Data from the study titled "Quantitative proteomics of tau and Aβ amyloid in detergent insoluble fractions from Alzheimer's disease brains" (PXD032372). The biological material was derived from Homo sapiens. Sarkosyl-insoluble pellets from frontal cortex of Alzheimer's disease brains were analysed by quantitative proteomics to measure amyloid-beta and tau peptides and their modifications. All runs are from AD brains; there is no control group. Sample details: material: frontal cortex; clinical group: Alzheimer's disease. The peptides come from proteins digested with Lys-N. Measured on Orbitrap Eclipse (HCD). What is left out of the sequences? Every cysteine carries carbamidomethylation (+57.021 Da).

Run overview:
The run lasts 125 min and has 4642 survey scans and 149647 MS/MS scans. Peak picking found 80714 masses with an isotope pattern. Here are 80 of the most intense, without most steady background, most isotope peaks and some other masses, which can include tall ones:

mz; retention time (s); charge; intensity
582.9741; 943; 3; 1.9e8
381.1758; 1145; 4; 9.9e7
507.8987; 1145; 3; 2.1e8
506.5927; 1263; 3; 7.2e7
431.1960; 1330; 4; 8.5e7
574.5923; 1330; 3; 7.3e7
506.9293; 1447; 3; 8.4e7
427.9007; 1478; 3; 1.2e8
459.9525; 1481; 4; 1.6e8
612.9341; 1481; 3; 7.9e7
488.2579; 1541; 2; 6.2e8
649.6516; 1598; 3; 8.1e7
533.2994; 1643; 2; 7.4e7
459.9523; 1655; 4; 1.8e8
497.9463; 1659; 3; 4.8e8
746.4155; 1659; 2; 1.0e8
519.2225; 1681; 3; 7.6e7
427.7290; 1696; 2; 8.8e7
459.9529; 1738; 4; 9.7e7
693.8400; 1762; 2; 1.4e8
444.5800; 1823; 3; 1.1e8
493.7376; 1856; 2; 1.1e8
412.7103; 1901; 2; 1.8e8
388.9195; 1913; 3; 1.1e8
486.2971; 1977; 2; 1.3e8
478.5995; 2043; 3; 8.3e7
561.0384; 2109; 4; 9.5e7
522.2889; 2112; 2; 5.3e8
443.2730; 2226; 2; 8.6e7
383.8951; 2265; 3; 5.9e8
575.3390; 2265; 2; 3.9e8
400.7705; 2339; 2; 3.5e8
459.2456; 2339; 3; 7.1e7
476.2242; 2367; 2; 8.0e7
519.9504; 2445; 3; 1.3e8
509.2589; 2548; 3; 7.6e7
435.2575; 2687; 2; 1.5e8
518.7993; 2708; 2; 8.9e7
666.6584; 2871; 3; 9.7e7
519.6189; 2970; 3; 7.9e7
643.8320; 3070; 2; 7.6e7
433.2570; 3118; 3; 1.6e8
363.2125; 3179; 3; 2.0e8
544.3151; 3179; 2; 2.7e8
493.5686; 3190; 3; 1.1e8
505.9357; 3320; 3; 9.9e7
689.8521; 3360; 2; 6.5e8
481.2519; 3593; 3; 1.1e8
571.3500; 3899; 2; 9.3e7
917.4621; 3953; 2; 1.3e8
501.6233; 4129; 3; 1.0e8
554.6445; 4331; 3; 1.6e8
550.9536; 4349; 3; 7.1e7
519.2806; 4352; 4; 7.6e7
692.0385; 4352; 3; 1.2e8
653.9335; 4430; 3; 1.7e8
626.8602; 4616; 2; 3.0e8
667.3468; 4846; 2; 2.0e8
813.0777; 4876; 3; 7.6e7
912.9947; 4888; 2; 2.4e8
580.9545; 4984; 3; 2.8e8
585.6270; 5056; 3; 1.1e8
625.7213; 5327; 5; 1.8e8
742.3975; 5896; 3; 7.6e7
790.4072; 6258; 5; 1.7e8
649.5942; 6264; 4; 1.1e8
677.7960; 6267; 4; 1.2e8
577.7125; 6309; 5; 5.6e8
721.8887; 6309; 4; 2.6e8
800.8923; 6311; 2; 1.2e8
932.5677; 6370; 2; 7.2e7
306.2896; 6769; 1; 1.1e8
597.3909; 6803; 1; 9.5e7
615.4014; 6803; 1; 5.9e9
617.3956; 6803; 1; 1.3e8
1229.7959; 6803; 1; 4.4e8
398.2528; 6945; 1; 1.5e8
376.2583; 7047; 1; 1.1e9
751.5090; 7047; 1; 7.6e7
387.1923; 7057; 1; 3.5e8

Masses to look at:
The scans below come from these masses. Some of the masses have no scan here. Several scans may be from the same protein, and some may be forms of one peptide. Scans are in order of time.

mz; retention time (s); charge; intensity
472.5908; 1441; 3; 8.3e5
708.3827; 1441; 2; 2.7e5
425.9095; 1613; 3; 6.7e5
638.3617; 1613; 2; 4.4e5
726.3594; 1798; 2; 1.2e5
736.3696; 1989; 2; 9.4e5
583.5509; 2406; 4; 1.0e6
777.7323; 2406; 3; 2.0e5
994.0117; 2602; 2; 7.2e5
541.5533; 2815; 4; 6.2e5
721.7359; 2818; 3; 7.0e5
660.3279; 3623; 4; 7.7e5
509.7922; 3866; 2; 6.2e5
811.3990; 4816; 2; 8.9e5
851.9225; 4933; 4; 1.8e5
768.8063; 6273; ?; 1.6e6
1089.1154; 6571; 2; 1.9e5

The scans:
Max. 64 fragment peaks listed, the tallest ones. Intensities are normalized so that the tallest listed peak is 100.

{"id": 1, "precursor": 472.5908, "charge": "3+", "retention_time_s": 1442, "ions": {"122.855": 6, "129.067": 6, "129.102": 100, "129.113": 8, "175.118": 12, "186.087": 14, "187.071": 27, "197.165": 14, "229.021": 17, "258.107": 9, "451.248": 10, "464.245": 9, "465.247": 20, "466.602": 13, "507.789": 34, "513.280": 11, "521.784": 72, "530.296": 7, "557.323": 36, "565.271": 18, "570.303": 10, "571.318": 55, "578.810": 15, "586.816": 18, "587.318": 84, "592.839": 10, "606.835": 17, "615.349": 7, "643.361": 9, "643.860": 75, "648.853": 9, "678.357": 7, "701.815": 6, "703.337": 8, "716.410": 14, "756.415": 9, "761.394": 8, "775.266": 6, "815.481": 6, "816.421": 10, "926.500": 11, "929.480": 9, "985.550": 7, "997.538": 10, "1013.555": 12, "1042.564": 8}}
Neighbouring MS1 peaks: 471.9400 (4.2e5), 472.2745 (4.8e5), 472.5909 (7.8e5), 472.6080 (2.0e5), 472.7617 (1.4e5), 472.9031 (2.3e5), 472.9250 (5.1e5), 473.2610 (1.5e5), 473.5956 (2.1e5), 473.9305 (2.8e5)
Peak annotations: 929.480: b9, 465.247: b9++, 1042.564: b10, 521.784: b10++, 571.318: b11++, 606.835: b12++, 186.087: y2-H2O, 187.071: y2-NH3, 258.107: y3-NH3, 129.113: R immonium
Likeliest peptide: KSASAAQRELVAQG
ID confidence: fairly high
Protein: Talin-2 (TLN2, Q9Y4G6)

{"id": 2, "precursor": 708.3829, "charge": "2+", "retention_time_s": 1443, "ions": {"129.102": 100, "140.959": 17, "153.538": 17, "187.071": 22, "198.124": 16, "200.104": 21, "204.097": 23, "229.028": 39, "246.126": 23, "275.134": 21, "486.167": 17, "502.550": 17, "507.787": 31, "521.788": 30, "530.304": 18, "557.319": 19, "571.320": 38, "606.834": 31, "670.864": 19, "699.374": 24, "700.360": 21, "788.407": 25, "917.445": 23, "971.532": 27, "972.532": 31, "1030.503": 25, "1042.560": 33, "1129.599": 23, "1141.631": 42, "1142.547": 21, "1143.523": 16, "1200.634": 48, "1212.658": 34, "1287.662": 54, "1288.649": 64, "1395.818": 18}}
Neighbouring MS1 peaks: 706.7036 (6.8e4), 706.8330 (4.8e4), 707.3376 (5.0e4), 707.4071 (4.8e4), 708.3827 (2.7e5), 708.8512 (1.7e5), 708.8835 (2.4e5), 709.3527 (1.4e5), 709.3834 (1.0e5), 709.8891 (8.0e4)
Same neutral mass as scan 1, at another charge and at about the same time. Recurring here: that scan's b10, b10++, b11++ and b12++.
Peak annotations: 204.097: y2, 275.134: y3, 971.532: y9, 1129.599: y11, 1200.634: y12, 1287.662: y13, 1042.560: b10, 521.788: b10++, 1141.631: b11, 571.320: b11++, 1212.658: b12, 606.834: b12++, 670.864: b13++, 187.071: y2-NH3, 198.124: b2-H2O, 699.374: p-H2O++, 200.104: AQ internal, 972.532: y9 isotope
Likeliest peptide: KSASAAQRELVAQG
ID confidence: high
Protein: Talin-2 (TLN2, Q9Y4G6)

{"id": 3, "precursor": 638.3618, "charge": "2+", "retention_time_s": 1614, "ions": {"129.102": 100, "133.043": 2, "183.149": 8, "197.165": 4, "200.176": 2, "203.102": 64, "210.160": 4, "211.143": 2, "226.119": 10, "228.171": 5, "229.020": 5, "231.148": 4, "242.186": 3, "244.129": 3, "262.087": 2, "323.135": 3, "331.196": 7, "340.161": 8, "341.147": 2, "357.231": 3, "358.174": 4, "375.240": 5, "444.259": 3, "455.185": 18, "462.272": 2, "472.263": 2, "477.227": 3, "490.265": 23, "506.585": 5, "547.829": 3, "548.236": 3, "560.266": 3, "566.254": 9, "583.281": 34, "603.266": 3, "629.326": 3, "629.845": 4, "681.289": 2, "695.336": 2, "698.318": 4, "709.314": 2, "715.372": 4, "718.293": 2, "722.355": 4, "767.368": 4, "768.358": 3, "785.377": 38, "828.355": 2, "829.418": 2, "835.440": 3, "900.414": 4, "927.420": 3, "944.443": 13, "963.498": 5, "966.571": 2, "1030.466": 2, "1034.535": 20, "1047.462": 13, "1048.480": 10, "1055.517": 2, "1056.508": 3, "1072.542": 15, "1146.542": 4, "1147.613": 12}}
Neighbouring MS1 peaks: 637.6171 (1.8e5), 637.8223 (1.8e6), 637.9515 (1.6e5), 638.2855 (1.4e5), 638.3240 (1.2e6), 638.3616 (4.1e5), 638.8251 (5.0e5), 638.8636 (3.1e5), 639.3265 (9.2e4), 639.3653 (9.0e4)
Peak annotations: 566.254: y4, 722.355: y5, 835.440: y6, 963.498: y7, 1034.535: y8, 1147.613: y9, 242.186: b2, 966.571: b8, 547.829: b9++, 629.845: p-NH3++
Likeliest peptide: KLAQIRQQQY
ID confidence: fairly high
Protein: Talin-2 (TLN2, Q9Y4G6) (or a close relative)
Likely interfering peptide: KVFDPQNDKPS [z=2] - 203.102: y2, 228.171: b2, 331.196: y3, 375.240: b3, 490.265: b4, 560.266: y5, 715.372: b6, 785.377: y7, 829.418: b7, 944.443: b8, 1072.542: b9, 1146.542: y10

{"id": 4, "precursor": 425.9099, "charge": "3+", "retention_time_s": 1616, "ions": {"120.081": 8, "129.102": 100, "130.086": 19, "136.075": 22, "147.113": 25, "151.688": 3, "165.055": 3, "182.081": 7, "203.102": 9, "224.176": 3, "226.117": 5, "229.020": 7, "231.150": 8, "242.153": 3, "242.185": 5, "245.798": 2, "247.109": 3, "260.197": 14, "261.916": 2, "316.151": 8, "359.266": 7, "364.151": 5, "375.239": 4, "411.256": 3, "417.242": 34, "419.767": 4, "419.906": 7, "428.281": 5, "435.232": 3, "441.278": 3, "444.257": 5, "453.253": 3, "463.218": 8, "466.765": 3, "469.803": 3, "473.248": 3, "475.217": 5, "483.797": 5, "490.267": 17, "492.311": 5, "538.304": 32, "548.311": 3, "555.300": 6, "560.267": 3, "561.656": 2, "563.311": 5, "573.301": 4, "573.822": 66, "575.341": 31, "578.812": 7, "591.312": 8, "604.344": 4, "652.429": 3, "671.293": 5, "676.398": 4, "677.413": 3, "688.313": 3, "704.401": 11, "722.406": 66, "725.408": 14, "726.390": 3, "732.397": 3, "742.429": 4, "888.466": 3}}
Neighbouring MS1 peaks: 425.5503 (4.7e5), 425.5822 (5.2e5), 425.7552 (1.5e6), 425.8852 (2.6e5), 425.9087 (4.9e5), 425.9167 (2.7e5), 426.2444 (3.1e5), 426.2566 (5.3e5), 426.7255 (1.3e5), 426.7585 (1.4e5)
Peak annotations: 182.081: y1, 242.185: b2, 441.278: b4, 419.767: b7++, 483.797: b8++, 224.176: b2-H2O, 411.256: b7-NH3++, 419.906: p-H2O+++, 136.075: Y immonium
Likeliest peptide: KLAQIRQQQY
ID confidence: fairly high
Protein: Talin-2 (TLN2, Q9Y4G6) (or a close relative)

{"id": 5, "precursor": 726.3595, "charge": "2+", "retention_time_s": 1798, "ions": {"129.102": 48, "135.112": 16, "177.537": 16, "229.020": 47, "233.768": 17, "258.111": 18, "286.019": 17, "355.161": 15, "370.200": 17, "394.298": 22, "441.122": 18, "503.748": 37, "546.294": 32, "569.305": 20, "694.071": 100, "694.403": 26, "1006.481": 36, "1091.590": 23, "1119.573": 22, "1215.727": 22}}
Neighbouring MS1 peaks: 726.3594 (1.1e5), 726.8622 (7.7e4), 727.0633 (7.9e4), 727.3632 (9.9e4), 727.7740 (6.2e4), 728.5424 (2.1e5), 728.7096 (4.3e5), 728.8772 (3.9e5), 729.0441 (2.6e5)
Peak annotations: 1006.481: b8, 503.748: b8++, 1119.573: b9, 1091.590: a9
Likeliest peptide: KREFTESQLQEG
ID confidence: low
Protein: Transgelin (TAGLN, Q01995), if the peptide is right

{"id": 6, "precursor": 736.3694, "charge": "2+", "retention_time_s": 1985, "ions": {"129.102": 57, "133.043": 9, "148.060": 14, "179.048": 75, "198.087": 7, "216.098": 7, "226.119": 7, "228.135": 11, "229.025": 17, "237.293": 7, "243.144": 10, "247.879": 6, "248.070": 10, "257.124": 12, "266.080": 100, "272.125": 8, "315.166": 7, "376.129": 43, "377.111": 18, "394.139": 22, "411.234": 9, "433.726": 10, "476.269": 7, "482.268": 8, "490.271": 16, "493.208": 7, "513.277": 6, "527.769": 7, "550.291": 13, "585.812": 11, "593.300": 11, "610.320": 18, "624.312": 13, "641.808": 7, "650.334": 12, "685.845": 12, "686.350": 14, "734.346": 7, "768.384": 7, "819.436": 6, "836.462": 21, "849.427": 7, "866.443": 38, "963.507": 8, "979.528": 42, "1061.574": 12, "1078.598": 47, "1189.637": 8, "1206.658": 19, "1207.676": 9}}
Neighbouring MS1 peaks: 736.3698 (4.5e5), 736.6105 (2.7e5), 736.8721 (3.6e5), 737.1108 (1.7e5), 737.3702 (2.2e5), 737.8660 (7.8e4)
Peak annotations: 179.048: y1, 266.080: y2, 394.139: y3, 493.208: y4, 734.346: y6, 243.144: b2, 411.234: b4, 482.268: b5, 610.320: b6, 866.443: b8, 433.726: b8++, 979.528: b9, 490.271: b9++, 1078.598: b10, 1206.658: b11, 248.070: y2-H2O, 376.129: y3-H2O, 377.111: y3-NH3, 226.119: b2-NH3, 593.300: b6-NH3, 849.427: b8-NH3, 1061.574: b10-NH3, 1189.637: b11-NH3, 198.087: QS-H2O internal, 216.098: QS internal, 228.135: VQ internal, 257.124: QQ internal, 315.166: VQS internal, 624.312: PAAQQQ internal, 133.043: C(cam) immonium
Likeliest peptide: KNPAAQQQLVQSC
ID confidence: high
Protein: Talin-2 (TLN2, Q9Y4G6)

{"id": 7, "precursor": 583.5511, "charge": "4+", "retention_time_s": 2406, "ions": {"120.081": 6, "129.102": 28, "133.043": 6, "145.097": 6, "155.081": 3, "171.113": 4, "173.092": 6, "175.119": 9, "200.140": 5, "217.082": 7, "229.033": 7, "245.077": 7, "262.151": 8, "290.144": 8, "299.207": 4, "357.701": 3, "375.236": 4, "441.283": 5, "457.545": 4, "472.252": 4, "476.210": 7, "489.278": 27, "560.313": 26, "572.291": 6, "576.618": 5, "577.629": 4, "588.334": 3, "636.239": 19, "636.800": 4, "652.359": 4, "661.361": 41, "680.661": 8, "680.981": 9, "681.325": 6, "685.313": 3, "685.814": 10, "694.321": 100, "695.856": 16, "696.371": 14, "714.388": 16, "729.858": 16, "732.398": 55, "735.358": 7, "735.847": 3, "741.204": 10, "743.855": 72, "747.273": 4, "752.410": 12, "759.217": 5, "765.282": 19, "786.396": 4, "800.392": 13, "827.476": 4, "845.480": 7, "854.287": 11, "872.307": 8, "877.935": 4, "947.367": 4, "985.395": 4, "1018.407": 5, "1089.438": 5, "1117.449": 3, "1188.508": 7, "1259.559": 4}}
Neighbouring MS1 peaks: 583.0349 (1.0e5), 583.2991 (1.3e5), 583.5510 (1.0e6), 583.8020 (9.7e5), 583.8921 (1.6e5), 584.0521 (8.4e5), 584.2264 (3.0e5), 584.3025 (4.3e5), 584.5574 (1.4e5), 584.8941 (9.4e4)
Peak annotations: 175.119: y1, 262.151: y2, 375.236: y3, 489.278: y4, 560.313: y5, 661.361: y6, 732.398: y7, 845.480: y8, 200.140: b2, 299.207: b3, 441.283: b5, 572.291: b11++, 636.800: b12++, 694.321: b13++, 743.855: b14++, 800.392: b15++, 472.252: y4-NH3, 714.388: y7-H2O, 357.701: y7-H2O++, 827.476: y8-H2O, 685.313: b13-H2O++, 685.814: b13-NH3++, 877.935: b17-NH3++, 145.097: AT-CO internal, 155.081: AT-H2O internal, 171.113: AV internal, 173.092: AT internal, 217.082: ED-CO internal, 245.077: ED internal, 133.043: C(cam) immonium
Likeliest peptide: KAVAAGNSCRQEDVIATANLSR
ID confidence: high
Protein: Talin-2 (TLN2, Q9Y4G6) (or a close relative)

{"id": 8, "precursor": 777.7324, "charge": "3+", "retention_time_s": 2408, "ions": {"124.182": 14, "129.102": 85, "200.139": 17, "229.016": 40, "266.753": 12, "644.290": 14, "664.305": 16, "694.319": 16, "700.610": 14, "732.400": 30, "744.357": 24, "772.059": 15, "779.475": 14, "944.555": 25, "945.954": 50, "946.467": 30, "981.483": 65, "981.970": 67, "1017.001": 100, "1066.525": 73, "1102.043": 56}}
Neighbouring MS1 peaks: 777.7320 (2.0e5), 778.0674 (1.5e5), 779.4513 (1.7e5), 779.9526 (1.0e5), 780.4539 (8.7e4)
The same neutral mass as scan 7, at another charge and at about the same time. Shared peaks include that scan's b2, b13++ and y7.
Peak annotations: 732.400: y7, 944.555: y9, 945.954: y17++, 981.483: y18++, 1017.001: y19++, 1066.525: y20++, 1102.043: y21++, 200.139: b2, 694.319: b13++, 772.059: p-NH3+++
Likeliest peptide: KAVAAGNSCRQEDVIATANLSR
ID confidence: fairly high
Protein: Talin-2 (TLN2, Q9Y4G6) (or a close relative)

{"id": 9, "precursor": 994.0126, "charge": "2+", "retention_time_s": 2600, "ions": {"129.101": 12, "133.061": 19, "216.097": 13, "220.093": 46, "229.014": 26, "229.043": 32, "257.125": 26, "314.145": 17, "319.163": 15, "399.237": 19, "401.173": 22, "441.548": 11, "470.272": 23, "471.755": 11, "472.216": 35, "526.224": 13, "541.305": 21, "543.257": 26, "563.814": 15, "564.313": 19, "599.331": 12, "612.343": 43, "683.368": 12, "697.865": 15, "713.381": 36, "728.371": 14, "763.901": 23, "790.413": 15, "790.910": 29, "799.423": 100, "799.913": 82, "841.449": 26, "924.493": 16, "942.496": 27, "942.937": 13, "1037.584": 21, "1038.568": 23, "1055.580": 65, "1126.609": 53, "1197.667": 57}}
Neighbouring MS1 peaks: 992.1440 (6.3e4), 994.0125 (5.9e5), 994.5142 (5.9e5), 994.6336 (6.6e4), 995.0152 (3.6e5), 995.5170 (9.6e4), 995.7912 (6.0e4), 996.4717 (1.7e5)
Peak annotations: 133.061: y1, 220.093: y2, 319.163: y3, 399.237: b4, 470.272: b5, 541.305: b6, 612.343: b7, 713.381: b8, 841.449: b9, 942.496: b10, 471.755: b10++, 1055.580: b11, 1126.609: b12, 563.814: b12++, 1197.667: b13, 599.331: b13++, 763.901: b16++, 799.423: b17++, 924.493: b10-H2O, 1037.584: b11-H2O, 1038.568: b11-NH3, 697.865: b15-H2O++, 790.413: b17-H2O++, 790.910: b17-NH3++, 216.097: SQ internal, 257.125: NAA internal, 314.145: QNA internal, 564.313: b12++ isotope
Likeliest peptide: KQAAAAATQTIAASQNAAVSN
ID confidence: high
Protein: Talin-2 (TLN2, Q9Y4G6)

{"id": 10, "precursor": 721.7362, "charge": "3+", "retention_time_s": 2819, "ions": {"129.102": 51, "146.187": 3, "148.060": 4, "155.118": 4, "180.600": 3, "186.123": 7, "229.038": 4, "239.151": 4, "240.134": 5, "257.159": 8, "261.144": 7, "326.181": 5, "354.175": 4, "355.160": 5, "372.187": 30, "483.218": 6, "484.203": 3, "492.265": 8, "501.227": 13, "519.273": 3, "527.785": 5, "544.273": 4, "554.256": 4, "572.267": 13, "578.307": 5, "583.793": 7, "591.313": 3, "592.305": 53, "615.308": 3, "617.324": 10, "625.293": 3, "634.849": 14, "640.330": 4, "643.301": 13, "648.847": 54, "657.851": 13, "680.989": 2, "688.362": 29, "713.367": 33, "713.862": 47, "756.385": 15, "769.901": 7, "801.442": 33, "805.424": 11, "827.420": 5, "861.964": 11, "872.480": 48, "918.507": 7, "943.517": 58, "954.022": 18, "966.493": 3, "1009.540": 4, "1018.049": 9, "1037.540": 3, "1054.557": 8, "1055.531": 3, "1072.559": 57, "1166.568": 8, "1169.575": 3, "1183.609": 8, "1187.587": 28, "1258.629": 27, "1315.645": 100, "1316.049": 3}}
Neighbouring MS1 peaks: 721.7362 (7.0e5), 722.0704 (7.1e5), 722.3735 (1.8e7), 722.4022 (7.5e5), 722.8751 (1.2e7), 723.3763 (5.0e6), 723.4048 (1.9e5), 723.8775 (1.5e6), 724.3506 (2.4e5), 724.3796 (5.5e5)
Peak annotations: 769.901: y14++, 805.424: y15++, 861.964: y16++, 918.507: y17++, 954.022: y18++, 1018.049: y19++, 257.159: b2, 591.313: y10-NH3++, 1009.540: y19-NH3++, 239.151: b2-H2O, 240.134: b2-NH3, 617.324: b12-NH3++
Likeliest peptide: KQALIAPGDAERQQRLAQVA
ID confidence: fairly high
Protein: Talin-2 (TLN2, Q9Y4G6)

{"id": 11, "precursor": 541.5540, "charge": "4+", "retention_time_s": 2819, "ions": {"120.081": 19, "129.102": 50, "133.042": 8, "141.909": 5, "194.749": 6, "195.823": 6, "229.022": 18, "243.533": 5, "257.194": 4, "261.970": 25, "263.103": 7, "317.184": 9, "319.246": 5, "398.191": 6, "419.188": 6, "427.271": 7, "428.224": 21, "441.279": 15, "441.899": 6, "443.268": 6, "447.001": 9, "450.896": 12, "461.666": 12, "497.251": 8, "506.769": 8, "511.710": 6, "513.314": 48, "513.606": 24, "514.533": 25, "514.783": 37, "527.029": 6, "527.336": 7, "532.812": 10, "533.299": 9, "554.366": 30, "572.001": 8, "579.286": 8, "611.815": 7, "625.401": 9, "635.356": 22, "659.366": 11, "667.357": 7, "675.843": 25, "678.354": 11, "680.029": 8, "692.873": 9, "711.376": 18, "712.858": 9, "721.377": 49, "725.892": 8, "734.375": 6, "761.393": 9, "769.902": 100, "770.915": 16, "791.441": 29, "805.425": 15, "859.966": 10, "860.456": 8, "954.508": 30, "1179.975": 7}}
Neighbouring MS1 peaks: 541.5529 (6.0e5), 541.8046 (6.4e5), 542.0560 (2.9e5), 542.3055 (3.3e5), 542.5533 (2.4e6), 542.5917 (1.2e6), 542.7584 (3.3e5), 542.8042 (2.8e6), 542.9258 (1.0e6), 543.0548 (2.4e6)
Peak annotations: 317.184: y3, 635.356: y11++, 692.873: y12++, 721.377: y13++, 769.902: y14++, 513.606: y14+++, 805.425: y15++, 441.279: b4, 554.366: b5, 625.401: b6, 712.858: y13-NH3++, 761.393: y14-NH3++, 120.081: b2-H2O++
Likeliest peptide: KQALIAPGDAERQQRLAQVA
ID confidence: fairly high
Protein: Talin-2 (TLN2, Q9Y4G6)

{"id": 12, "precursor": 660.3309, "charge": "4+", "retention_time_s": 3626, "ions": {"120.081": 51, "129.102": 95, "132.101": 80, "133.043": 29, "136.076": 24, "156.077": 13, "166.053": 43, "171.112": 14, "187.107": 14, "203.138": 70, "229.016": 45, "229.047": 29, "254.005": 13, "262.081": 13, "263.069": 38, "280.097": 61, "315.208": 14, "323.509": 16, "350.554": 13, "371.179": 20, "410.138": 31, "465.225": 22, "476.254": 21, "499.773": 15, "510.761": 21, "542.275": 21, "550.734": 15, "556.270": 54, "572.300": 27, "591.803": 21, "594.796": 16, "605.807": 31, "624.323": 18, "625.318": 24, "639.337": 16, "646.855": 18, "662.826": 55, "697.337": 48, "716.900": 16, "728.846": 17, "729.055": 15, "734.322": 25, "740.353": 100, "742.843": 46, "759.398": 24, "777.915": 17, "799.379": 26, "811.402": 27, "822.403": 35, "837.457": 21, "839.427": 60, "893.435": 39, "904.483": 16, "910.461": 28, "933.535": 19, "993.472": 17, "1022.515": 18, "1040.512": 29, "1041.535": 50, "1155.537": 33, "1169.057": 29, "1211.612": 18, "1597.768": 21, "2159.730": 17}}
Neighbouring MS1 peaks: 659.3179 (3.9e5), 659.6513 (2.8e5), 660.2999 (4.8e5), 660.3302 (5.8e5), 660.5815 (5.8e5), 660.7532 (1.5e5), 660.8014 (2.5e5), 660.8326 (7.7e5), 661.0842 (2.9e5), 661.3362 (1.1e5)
Peak annotations: 132.101: y1, 203.138: y2, 837.457: b8, 476.254: b9++, 556.270: b10++, 371.179: b10+++, 605.807: b11++, 662.826: b12++, 742.843: b13++, 1597.768: b14, 799.379: b14++, 1169.057: b21++, 734.322: b13-NH3++, 133.043: C(cam) immonium
Likeliest peptide: KAVSHSLNNCVNCLPGQKDVDVAL
ID confidence: fairly high
Protein: Talin-2 (TLN2, Q9Y4G6)
Likely interfering peptide: KNSLESYAFNM[+15.9949] [z=2] - 166.053: y1, 280.097: y2, 572.300: b5, 822.403: b7, 893.435: b8, 1040.512: b9

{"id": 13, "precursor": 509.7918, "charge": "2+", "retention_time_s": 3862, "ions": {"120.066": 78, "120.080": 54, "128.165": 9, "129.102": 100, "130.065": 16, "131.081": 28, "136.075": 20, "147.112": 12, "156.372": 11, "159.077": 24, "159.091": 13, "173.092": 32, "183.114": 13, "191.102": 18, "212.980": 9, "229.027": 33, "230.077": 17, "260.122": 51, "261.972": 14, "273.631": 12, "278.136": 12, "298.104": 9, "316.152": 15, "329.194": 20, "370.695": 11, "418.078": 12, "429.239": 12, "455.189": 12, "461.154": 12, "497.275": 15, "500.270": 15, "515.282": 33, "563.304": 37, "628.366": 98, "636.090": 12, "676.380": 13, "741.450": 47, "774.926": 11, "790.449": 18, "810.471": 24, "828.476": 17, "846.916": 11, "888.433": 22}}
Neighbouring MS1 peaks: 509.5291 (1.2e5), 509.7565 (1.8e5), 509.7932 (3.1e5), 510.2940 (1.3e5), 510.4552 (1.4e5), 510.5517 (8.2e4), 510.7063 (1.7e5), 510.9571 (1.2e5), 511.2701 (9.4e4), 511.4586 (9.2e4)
Peak annotations: 120.066: y1, 191.102: y2, 278.136: y3, 515.282: b5, 628.366: b6, 741.450: b7, 828.476: b8, 173.092: y2-H2O, 260.122: y3-H2O, 183.114: b2-NH3, 497.275: b5-H2O, 810.471: b8-H2O, 131.081: SA-CO internal, 159.077: SA internal, 316.152: LSD internal
Likeliest peptide: KALSDLISAT
ID confidence: high
Protein: Talin-2 (TLN2, Q9Y4G6)

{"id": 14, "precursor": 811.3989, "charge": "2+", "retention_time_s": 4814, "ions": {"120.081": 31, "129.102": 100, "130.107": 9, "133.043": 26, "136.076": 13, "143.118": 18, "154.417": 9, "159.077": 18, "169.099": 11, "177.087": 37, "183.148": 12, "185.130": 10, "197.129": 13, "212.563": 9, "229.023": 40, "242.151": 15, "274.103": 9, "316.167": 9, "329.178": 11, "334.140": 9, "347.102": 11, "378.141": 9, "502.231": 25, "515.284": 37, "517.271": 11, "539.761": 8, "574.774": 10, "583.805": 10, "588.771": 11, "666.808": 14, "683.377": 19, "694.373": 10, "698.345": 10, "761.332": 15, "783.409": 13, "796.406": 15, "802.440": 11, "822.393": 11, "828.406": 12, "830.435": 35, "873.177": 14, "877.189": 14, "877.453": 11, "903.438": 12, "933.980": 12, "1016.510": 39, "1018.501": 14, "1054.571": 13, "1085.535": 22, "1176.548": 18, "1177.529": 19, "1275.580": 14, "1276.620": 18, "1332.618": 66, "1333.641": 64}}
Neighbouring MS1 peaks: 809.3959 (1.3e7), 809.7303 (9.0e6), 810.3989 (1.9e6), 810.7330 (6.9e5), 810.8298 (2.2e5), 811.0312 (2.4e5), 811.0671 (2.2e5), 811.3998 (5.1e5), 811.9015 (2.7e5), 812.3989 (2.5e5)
Peak annotations: 177.087: y2, 515.284: b5, 683.377: b7, 830.435: b8, 1016.510: b10, 1176.548: b11, 588.771: b11++, 1275.580: b12, 1332.618: b13, 666.808: b13++, 159.077: y2-H2O, 329.178: y4-H2O, 802.440: a8, 242.151: GIA internal, 274.103: TGD internal, 316.167: PAF internal, 334.140: FGE internal, 347.102: GEC internal, 502.231: PAFGE internal, 120.081: F immonium, 133.043: C(cam) immonium
Likeliest peptide: KTGDLPAFGECVGIAS
ID confidence: high
Protein: Talin-2 (TLN2, Q9Y4G6)

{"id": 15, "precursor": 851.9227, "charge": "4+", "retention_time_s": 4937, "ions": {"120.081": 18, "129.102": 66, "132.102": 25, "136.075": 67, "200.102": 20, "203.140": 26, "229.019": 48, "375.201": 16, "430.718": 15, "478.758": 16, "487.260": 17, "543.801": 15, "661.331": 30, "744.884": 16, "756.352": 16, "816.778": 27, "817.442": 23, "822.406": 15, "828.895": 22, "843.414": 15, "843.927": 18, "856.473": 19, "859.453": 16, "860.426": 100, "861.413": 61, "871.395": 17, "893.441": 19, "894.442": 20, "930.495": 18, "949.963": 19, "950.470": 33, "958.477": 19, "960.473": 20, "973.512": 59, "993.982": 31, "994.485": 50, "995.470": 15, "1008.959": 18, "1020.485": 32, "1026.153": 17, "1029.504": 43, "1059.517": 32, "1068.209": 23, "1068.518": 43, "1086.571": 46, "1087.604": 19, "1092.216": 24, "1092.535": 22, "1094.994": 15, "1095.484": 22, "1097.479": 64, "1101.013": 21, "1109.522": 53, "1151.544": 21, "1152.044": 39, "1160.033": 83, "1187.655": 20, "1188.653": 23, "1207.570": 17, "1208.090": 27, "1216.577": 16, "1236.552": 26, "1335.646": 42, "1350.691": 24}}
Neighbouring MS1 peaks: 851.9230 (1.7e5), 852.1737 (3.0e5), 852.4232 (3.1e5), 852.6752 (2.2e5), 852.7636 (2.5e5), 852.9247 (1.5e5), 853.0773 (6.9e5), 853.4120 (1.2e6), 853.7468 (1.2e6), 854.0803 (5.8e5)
Peak annotations: 132.102: y1, 203.140: y2, 859.453: y8, 930.495: y9, 1086.571: y11, 1350.691: y13, 894.442: y17++, 958.477: y18++, 993.982: y19++, 1029.504: y20++, 1216.577: y23++, 661.331: b7, 860.426: b9, 430.718: b9++, 973.512: b10, 487.260: b10++, 543.801: b11++, 1187.655: b12, 1109.522: b21++, 1160.033: b22++, 949.963: y18-NH3++, 1020.485: y20-H2O++, 1207.570: y23-H2O++, 1208.090: y23-NH3++, 843.414: b9-NH3, 950.470: b19-H2O++, 1101.013: b21-NH3++, 1151.544: b22-NH3++, 200.102: AQ internal, 136.075: Y immonium, 994.485: y19++ isotope, 1152.044: b22-NH3++ isotope, 1188.653: b12 isotope
Likeliest peptide: KAVGSSMAQLLTCAAQGNEHYTGVAARETAQAL
ID confidence: high
Protein: Talin-2 (TLN2, Q9Y4G6)

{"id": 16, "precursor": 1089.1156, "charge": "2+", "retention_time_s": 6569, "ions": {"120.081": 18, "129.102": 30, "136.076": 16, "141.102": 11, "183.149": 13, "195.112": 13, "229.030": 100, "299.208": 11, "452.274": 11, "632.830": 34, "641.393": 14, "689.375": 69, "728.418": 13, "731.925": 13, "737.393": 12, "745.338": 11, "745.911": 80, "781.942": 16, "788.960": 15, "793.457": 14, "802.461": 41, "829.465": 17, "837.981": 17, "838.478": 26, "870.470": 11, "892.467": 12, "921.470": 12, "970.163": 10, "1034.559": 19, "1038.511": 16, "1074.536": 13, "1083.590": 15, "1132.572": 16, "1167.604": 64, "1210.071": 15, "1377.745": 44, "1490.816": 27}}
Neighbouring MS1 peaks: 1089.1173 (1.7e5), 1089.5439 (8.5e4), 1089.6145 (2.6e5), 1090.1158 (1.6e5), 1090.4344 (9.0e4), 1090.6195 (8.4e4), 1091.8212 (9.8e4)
Peak annotations: 641.393: b6, 728.418: b7, 1167.604: b10, 632.830: b11++, 1377.745: b12, 689.375: b12++, 1490.816: b13, 745.911: b13++, 802.461: b14++, 837.981: b15++, 737.393: b13-NH3++, 793.457: b14-H2O++, 829.465: b15-NH3++, 120.081: F immonium, 136.076: Y immonium, 838.478: b15++ isotope
Likeliest peptide: KVTQLASYFEPLILAAVGVAS
ID confidence: fairly high
Protein: Talin-2 (TLN2, Q9Y4G6)

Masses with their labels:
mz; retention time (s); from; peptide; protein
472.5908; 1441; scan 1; KSASAAQRELVAQG; TLN2
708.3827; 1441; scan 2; KSASAAQRELVAQG; TLN2
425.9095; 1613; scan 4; KLAQIRQQQY; TLN2 (or a close relative)
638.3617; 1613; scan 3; KLAQIRQQQY; TLN2 (or a close relative)
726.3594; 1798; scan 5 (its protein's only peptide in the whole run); KREFTESQLQEG (uncertain); TAGLN, if the peptide is right (rests on one peptide)
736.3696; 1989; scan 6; KNPAAQQQLVQSC; TLN2
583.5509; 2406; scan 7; KAVAAGNSCRQEDVIATANLSR; TLN2 (or a close relative)
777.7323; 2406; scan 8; KAVAAGNSCRQEDVIATANLSR; TLN2 (or a close relative)
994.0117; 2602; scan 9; KQAAAAATQTIAASQNAAVSN; TLN2
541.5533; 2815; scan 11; KQALIAPGDAERQQRLAQVA; TLN2
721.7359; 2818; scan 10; KQALIAPGDAERQQRLAQVA; TLN2
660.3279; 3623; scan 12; KAVSHSLNNCVNCLPGQKDVDVAL; TLN2
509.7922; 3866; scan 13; KALSDLISAT; TLN2
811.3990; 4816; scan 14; KTGDLPAFGECVGIAS; TLN2
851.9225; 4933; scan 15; KAVGSSMAQLLTCAAQGNEHYTGVAARETAQAL; TLN2
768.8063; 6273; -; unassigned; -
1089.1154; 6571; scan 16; KVTQLASYFEPLILAAVGVAS; TLN2

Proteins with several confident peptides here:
- Scans 1, 2, 3, 4, 6, 7, 8, 9, 10, 11, 12, 13, 14, 15 and 16: 11 peptides of Talin-2 (TLN2, Q9Y4G6). These scans cover residues 925-958, 1098-1130, 1172-1215, 1417-1432, 1732-1752, 2090-2099, 2189-2210, 2362-2375 and 2521-2530 of its 2542 residues. 2 of the peptides could also come from a close relative.